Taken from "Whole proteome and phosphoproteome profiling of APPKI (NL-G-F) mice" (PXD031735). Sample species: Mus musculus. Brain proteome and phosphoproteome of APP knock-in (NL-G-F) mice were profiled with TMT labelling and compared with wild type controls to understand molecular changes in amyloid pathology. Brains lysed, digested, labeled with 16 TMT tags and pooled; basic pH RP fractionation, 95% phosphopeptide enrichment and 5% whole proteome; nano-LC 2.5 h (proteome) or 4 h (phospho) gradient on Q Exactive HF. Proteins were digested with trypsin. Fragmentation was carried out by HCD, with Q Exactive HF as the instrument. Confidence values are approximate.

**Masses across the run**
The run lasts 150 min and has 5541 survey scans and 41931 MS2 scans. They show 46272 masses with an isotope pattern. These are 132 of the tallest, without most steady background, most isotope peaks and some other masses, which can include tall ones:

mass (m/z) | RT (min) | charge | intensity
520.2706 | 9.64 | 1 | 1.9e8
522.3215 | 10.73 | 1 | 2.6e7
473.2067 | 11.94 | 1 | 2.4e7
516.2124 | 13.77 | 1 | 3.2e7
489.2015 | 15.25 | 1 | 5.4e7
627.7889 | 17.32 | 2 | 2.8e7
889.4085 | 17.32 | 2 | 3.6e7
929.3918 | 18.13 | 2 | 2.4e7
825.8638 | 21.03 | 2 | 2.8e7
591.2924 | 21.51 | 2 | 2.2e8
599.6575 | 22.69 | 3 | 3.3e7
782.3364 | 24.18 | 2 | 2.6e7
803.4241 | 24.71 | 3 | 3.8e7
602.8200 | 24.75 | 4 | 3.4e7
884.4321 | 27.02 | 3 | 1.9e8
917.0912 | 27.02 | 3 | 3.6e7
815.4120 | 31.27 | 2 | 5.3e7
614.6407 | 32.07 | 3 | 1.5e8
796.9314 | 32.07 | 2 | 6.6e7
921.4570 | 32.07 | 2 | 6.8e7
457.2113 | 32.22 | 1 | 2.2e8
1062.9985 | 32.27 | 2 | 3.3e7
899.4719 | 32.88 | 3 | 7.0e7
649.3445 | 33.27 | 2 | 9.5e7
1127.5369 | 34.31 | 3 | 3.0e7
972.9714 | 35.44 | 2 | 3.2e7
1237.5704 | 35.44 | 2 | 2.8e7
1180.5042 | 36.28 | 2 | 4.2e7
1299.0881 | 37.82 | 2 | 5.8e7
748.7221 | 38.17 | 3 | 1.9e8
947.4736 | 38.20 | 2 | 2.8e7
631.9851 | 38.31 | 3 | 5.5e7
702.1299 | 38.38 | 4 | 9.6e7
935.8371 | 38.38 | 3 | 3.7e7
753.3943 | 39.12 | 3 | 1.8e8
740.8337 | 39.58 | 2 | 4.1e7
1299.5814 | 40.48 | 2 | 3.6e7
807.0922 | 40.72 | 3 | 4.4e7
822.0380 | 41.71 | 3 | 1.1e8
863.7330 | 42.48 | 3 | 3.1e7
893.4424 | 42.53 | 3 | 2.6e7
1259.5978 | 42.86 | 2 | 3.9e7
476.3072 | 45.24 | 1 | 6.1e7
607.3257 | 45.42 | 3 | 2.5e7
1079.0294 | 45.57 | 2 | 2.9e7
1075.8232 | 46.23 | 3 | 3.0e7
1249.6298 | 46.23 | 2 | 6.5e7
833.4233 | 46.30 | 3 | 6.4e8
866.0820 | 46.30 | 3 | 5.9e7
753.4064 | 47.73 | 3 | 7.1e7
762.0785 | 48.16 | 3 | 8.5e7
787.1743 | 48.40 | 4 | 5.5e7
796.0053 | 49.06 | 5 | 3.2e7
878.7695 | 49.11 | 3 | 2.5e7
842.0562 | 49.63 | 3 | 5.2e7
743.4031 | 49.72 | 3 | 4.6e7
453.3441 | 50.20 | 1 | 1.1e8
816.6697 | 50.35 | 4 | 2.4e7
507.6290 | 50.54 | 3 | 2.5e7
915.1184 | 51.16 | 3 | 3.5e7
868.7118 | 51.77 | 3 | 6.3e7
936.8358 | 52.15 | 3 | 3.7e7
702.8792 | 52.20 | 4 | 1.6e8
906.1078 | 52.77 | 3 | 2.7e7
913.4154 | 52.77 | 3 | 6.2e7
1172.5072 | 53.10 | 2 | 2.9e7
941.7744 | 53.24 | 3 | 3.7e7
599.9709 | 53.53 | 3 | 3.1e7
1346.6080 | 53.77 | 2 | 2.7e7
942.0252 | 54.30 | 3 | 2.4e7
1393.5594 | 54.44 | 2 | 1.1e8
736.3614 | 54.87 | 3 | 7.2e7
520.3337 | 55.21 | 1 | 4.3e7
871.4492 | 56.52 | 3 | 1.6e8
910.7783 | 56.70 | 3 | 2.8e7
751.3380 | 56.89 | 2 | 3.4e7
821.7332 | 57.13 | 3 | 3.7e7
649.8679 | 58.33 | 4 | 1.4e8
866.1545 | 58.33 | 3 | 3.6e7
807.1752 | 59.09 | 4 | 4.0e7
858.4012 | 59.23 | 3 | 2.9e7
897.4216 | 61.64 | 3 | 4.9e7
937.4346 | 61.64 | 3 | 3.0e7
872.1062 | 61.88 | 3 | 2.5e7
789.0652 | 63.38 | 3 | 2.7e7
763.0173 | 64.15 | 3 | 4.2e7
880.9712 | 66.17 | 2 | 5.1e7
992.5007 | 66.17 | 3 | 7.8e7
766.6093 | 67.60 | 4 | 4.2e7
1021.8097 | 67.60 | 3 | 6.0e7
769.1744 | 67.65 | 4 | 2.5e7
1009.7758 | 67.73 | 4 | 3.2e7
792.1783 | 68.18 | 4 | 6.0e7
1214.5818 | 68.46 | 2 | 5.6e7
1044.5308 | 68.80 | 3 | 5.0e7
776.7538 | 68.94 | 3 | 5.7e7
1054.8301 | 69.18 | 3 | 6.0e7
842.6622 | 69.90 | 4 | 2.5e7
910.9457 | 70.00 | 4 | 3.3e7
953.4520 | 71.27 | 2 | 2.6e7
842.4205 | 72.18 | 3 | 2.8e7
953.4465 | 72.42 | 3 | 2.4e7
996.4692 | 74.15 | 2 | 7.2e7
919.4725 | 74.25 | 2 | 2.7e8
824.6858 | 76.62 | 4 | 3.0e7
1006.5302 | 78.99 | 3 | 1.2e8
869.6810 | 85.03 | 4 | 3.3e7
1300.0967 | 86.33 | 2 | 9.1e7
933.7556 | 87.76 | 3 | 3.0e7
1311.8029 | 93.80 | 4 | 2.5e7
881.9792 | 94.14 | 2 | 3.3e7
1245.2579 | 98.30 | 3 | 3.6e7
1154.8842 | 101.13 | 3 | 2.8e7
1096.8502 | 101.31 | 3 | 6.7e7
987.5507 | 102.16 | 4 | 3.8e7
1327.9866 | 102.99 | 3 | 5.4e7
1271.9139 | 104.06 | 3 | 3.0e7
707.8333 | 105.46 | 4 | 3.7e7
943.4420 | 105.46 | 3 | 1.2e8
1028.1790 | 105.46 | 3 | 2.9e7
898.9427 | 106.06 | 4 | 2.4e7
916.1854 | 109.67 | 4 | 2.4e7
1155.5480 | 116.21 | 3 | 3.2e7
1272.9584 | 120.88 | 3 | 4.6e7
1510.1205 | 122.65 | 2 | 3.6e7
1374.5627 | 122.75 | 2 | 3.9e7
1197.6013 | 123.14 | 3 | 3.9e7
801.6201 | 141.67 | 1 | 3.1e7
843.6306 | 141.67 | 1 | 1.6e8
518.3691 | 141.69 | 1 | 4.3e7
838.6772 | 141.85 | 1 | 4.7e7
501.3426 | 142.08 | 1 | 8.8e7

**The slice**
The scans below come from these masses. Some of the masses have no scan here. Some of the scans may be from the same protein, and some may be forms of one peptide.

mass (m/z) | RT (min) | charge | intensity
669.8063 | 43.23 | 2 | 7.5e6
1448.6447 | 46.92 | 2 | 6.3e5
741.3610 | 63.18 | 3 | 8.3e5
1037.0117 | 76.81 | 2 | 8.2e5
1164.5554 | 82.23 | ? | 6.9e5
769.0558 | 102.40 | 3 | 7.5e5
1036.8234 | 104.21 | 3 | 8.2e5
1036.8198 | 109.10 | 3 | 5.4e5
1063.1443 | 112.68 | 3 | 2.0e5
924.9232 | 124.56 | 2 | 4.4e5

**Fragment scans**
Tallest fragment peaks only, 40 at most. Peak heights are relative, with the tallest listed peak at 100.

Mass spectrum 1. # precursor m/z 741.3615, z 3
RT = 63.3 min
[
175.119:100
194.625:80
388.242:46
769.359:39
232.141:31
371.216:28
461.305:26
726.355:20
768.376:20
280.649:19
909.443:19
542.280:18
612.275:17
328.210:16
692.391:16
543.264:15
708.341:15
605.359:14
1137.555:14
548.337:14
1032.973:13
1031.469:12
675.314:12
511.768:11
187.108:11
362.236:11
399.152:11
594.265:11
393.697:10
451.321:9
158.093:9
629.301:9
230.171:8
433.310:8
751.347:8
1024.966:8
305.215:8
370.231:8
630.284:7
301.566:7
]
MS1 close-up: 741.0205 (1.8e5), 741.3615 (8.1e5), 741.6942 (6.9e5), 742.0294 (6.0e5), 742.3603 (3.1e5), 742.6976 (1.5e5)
What each peak is:
y1-NH3: 158.093
y1: 175.119
tag ion: 305.215
y8^2: 511.768
y10-NH3^2: 629.301
b9^2: 726.355
y9: 1137.555
Hits: {"(+304.21)-FS(+79.97)VEVHDPRRASVT(+79.97)R as its M+2 isotope": "20%", "(+304.21)-FS(+79.97)VEVHDPRRAS(+79.97)VTR as its M+2 isotope": "15%", "(+304.21)-AQTSYGFAT(+79.97)LAESPHTR as its M+1 isotope": "5%", "something else": "60%"}
Source protein: FERM domain-containing protein 4A (Frmd4a, Q8BIE6), if the peptide is right

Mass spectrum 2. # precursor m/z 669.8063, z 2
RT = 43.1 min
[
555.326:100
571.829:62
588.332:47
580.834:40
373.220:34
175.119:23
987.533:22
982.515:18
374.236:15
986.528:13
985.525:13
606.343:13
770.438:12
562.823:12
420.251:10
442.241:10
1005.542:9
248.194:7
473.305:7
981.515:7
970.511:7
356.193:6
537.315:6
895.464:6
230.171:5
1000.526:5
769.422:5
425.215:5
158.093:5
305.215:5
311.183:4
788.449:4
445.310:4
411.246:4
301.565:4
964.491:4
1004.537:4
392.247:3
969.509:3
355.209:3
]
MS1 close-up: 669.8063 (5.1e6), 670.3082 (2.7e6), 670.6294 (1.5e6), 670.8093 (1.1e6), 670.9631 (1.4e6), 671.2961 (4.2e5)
What each peak is:
y1-NH3: 158.093
y1: 175.119
tag ion: 305.215
y3-H2O: 355.209
y3-NH3: 356.193
y3: 373.220
y4-H3PO4: 442.241
b2-H3PO4: 473.305
y5-H3PO4: 555.326
b3-H3PO4: 588.332
y7-H3PO4: 769.422
Hits: {"(+304.21)-S(+79.97)VDIS(+79.97)PTR": "98%"}
Source protein: FERM domain-containing protein 4A (Frmd4a, Q8BIE6)

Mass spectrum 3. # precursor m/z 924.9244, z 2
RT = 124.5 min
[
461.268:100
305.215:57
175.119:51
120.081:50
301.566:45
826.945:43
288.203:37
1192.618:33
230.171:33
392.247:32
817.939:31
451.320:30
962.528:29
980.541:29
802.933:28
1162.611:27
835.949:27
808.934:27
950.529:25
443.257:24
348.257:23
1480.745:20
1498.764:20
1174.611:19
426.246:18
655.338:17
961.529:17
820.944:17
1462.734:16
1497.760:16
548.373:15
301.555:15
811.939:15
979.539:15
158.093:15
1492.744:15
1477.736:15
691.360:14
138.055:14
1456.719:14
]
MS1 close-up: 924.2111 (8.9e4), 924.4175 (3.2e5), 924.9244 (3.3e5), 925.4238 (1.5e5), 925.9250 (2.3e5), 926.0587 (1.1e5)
What each peak is:
immonium F: 120.081
y1-NH3: 158.093
y1: 175.119
y2: 288.203
tag ion: 305.215
b1: 392.247
y7-H3PO4^2: 426.246
b2-H3PO4: 461.268
y8-H3PO4: 979.539
y8-H3PO4+i: 980.541
Hits: {"(+304.21)-SS(+79.97)PDQFLFSS(+79.97)LR as its M+1 isotope": "40%", "(+304.21)-SS(+79.97)PDQFLFS(+79.97)SLR as its M+1 isotope": "15%", "something else": "45%"}
Source protein: Ribosomal protein S6 kinase delta-1 (Rps6kc1, Q8BLK9), if the peptide is right

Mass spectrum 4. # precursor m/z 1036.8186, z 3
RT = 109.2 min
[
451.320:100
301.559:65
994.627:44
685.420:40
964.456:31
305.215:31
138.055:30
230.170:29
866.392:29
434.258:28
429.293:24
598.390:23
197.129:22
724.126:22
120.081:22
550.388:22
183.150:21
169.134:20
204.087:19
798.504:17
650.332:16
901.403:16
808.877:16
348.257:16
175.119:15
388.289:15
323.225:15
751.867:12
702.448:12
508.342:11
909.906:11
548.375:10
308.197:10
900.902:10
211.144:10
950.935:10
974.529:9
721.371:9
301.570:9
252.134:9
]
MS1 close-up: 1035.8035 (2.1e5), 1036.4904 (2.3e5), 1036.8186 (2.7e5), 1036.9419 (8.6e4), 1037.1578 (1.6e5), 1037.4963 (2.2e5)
What each peak is:
immonium F: 120.081
tag ion: 305.215
b1: 434.258
y1: 451.320
y2: 598.390
b3: 650.332
y3: 685.420
b4: 721.371
y4: 798.504
b6: 964.456
y6: 994.627
Hits: {"(+304.21)-ESEAQDS(+79.97)VSRGSDDS(+79.97)VPVISFK(+304.21) as its M+1 isotope": "20%", "(+304.21)-ESEAQDS(+79.97)VSRGS(+79.97)DDSVPVISFK(+304.21) as its M+1 isotope": "20%", "(+304.21)-ESEAQDS(+79.97)VS(+79.97)RGSDDSVPVISFK(+304.21) as its M+1 isotope": "15%", "(+304.21)-ESEAQDSVS(+79.97)RGSDDS(+79.97)VPVISFK(+304.21) as its M+1 isotope": "10%", "something else": "35%"}
Source protein: Ribosomal protein S6 kinase delta-1 (Rps6kc1, Q8BLK9), if the peptide is right

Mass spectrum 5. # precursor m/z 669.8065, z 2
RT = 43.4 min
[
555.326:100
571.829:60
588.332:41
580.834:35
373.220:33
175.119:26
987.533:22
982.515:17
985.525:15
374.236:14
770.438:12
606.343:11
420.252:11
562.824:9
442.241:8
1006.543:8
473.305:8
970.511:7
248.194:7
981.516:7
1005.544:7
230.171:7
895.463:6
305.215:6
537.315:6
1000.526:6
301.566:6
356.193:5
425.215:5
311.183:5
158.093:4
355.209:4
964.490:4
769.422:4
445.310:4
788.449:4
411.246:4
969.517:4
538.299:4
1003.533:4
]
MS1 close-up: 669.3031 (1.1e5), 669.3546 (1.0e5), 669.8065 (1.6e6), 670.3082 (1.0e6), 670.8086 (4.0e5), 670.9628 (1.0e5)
What each peak is:
y1-NH3: 158.093
y1: 175.119
tag ion: 305.215
y3-H2O: 355.209
y3-NH3: 356.193
y3: 373.220
y4-H3PO4: 442.241
b2-H3PO4: 473.305
y5-H3PO4: 555.326
b3-H3PO4: 588.332
y7-H3PO4: 769.422
Hits: {"(+304.21)-S(+79.97)VDIS(+79.97)PTR": "98%"}
Source protein: FERM domain-containing protein 4A (Frmd4a, Q8BIE6)

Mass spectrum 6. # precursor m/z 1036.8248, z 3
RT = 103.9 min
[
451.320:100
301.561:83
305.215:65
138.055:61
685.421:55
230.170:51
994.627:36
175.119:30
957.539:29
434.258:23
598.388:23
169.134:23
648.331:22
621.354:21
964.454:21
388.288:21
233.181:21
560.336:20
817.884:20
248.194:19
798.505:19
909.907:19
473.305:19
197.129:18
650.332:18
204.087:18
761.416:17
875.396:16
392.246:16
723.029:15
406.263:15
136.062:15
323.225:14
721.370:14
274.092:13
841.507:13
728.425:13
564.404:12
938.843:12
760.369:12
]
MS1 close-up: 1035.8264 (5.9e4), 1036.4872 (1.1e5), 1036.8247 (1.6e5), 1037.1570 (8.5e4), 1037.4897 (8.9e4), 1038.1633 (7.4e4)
What each peak is:
tag ion: 305.215
a1: 406.263
b1: 434.258
y1: 451.320
y2: 598.388
b3: 650.332
y3: 685.421
b4: 721.370
b12-H3PO4^2: 760.369
y4: 798.505
b13-H3PO4^2: 817.884
b14-H3PO4^2: 875.396
b6: 964.454
y6: 994.627
Hits: {"(+304.21)-ESEAQDS(+79.97)VSRGSDDS(+79.97)VPVISFK(+304.21) as its M+1 isotope": "45%", "(+304.21)-ESEAQDSVSRGS(+79.97)DDS(+79.97)VPVISFK(+304.21) as its M+1 isotope": "30%", "(+304.21)-ESEAQDSVS(+79.97)RGSDDS(+79.97)VPVISFK(+304.21) as its M+1 isotope": "20%"}
Source protein: Ribosomal protein S6 kinase delta-1 (Rps6kc1, Q8BLK9)

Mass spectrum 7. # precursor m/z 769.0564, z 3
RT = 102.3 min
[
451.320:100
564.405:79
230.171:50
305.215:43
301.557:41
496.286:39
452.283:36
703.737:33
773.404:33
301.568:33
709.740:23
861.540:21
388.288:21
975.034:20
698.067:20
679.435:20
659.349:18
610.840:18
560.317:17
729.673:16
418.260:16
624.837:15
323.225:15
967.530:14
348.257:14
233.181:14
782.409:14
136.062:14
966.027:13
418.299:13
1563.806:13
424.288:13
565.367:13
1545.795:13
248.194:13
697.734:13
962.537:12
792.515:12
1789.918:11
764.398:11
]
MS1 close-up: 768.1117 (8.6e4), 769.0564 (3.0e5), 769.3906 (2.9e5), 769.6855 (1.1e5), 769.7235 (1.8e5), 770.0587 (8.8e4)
What each peak is:
tag ion: 305.215
b4^2: 418.260
a1: 424.288
y1: 451.320
b1: 452.283
b6-H3PO4^2: 496.286
b7-H3PO4^2: 560.317
y2: 564.405
b2: 565.367
b8-H3PO4^2: 624.837
y3: 679.435
y4: 792.515
y5-H3PO4: 861.540
Hits: {"(+304.21)-FLNRSS(+79.97)QES(+79.97)LDIK(+304.21)": "80%", "(+304.21)-FLNRS(+79.97)SQES(+79.97)LDIK(+304.21)": "15%"}
Source protein: Ribosomal protein S6 kinase delta-1 (Rps6kc1, Q8BLK9)

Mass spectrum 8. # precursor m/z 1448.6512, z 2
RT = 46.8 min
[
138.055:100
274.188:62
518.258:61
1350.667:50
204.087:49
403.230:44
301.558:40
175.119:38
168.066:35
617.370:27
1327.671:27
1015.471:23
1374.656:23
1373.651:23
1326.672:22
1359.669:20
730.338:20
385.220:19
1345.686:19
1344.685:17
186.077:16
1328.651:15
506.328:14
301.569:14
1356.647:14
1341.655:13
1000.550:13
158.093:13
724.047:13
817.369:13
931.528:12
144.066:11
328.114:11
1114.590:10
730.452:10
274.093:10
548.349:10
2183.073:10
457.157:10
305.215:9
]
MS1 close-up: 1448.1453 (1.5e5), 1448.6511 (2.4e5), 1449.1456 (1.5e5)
What each peak is:
y1-NH3: 158.093
y1: 175.119
y2: 274.188
tag ion: 305.215
internal PDD: 328.114
y3-H2O: 385.220
y3: 403.230
internal PDDE: 457.157
y4: 518.258
b2: 548.349
b3-H3PO4: 617.370
y6: 730.338
b4-H3PO4: 730.452
y7: 817.369
b6-H3PO4: 931.528
y9: 1015.471
b10-H3PO4: 1344.685
b10-H3PO4+i: 1345.686
Hits: {"(+304.21)-SRS(+79.97)LSNSNPDISGT(+79.97)PTSPDDEVR as its M+1 isotope": "45%", "(+304.21)-SRS(+79.97)LSNSNPDIS(+79.97)GTPTSPDDEVR as its M+1 isotope": "20%", "(+304.21)-SRSLS(+79.97)NSNPDISGT(+79.97)PTSPDDEVR as its M+1 isotope": "5%", "(+304.21)-SRS(+79.97)LSNS(+79.97)NPDISGTPTSPDDEVR as its M+1 isotope": "5%", "something else": "25%"}
Source protein: Dedicator of cytokinesis protein 7 (Dock7, Q8R1A4), if the peptide is right

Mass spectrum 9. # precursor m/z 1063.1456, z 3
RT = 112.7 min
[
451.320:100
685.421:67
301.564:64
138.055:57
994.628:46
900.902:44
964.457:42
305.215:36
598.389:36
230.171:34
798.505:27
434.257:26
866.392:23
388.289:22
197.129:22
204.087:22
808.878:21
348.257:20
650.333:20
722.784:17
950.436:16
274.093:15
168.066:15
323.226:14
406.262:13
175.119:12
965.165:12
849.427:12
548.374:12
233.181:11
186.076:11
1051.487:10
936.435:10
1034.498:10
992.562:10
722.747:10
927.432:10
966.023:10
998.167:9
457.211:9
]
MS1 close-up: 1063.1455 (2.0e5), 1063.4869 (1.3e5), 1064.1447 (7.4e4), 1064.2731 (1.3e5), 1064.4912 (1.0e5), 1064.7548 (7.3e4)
What each peak is:
internal VP: 197.129
tag ion: 305.215
a1: 406.262
b1: 434.257
y1: 451.320
y2: 598.389
b3: 650.333
y3: 685.421
y4: 798.505
b5: 849.427
y13-NH3^2: 927.432
b6: 964.457
y6: 994.628
b7: 1051.487
Hits: {"(+304.21)-ESEAQDSVS(+79.97)RGS(+79.97)DDS(+79.97)VPVISFK(+304.21)": "70%", "something else": "30%"}
Source protein: Ribosomal protein S6 kinase delta-1 (Rps6kc1, Q8BLK9), if the peptide is right

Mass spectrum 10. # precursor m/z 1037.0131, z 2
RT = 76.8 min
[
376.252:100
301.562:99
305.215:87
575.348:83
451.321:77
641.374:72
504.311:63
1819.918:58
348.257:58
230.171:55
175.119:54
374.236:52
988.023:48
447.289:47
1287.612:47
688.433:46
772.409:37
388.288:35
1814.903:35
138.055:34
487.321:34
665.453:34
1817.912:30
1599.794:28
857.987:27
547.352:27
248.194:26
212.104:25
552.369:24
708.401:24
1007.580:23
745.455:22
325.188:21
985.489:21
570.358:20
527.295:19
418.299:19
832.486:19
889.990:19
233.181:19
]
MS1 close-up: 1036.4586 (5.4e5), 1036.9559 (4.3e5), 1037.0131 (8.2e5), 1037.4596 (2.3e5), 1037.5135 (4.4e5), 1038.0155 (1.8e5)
What each peak is:
y1: 175.119
internal PN: 212.104
tag ion: 305.215
internal PNL: 325.188
a1: 348.257
b1: 376.252
b2: 447.289
b3: 504.311
y5-NH3: 527.295
a4: 547.352
b4: 575.348
y6: 641.374
b5: 688.433
b6: 745.455
y7: 772.409
b7: 832.486
y10-H3PO4: 985.489
precursor-H3PO4^2: 988.023
y14-H3PO4: 1287.612
y18-H3PO4: 1599.794
Hits: {"(+304.21)-AAGALGSASSGS(+79.97)MPNLAAR": "45%", "(+304.21)-AAGALGSASS(+79.97)GSMPNLAAR": "35%", "(+304.21)-AAGALGSAS(+79.97)SGSMPNLAAR": "15%"}
Source protein: FERM domain-containing protein 4A (Frmd4a, Q8BIE6)

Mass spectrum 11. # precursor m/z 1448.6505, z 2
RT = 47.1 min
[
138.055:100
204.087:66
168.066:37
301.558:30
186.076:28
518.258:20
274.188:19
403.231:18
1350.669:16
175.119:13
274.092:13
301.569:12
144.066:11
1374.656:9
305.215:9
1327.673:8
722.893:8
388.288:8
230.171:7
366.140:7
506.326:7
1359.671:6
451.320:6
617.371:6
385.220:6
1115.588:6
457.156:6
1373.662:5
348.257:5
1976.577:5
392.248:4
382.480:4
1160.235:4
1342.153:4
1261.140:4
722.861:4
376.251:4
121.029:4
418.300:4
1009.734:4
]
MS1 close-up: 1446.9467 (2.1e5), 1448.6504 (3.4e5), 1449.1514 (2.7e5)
What each peak is:
y1: 175.119
y2: 274.188
tag ion: 305.215
y3-H2O: 385.220
b1: 392.248
y3: 403.231
y4: 518.258
b3-H3PO4: 617.371
y13: 1373.662
y13+i: 1374.656
Hits: {"(+304.21)-SRS(+79.97)LSNS(+79.97)NPDISGTPTSPDDEVR as its M+1 isotope": "15%", "(+304.21)-SRS(+79.97)LSNSNPDISGTPTS(+79.97)PDDEVR as its M+1 isotope": "15%", "(+304.21)-SRS(+79.97)LS(+79.97)NSNPDISGTPTSPDDEVR as its M+1 isotope": "15%", "(+304.21)-SRS(+79.97)LSNSNPDISGT(+79.97)PTSPDDEVR as its M+1 isotope": "5%", "something else": "50%"}
Source protein: Dedicator of cytokinesis protein 7 (Dock7, Q8R1A4), if the peptide is right

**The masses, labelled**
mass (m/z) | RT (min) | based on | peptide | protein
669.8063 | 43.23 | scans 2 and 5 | (+304.21)-S(+79.97)VDIS(+79.97)PTR | Frmd4a
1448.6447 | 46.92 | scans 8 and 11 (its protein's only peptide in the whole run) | (+304.21)-SRS(+79.97)LSNSNPDISGT(+79.97)PTSPDDEVR as its M+1 isotope (only a guess) | Dock7, if the peptide is right (rests on one peptide)
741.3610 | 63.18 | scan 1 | (+304.21)-FS(+79.97)VEVHDPRRASVT(+79.97)R as its M+2 isotope (only a guess) | Frmd4a, if the peptide is right
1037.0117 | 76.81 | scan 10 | (+304.21)-AAGALGSASSGS(+79.97)MPNLAAR (site uncertain) | Frmd4a
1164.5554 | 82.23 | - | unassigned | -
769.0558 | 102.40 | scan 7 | (+304.21)-FLNRSS(+79.97)QES(+79.97)LDIK(+304.21) (site uncertain) | Rps6kc1
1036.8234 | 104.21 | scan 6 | (+304.21)-ESEAQDS(+79.97)VSRGSDDS(+79.97)VPVISFK(+304.21) as its M+1 isotope (site uncertain) | Rps6kc1
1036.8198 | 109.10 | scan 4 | (+304.21)-ESEAQDS(+79.97)VSRGSDDS(+79.97)VPVISFK(+304.21) as its M+1 isotope (only a guess) | Rps6kc1, if the peptide is right
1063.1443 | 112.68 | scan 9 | (+304.21)-ESEAQDSVS(+79.97)RGS(+79.97)DDS(+79.97)VPVISFK(+304.21) (uncertain) | Rps6kc1, if the peptide is right
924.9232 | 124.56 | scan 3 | (+304.21)-SS(+79.97)PDQFLFSS(+79.97)LR as its M+1 isotope (only a guess) | Rps6kc1, if the peptide is right

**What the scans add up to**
- Scans 2, 5 and 10: 2 peptides of FERM domain-containing protein 4A (Frmd4a, Q8BIE6). These scans cover residues 675-682 and 774-792 of its 1020 residues. Scan 1 may belong here too.
- Scans 6 and 7: 2 peptides of Ribosomal protein S6 kinase delta-1 (Rps6kc1, Q8BLK9). These scans cover residues 418-430 and 647-668 of its 1056 residues. Scans 3, 4 and 9 may belong here too.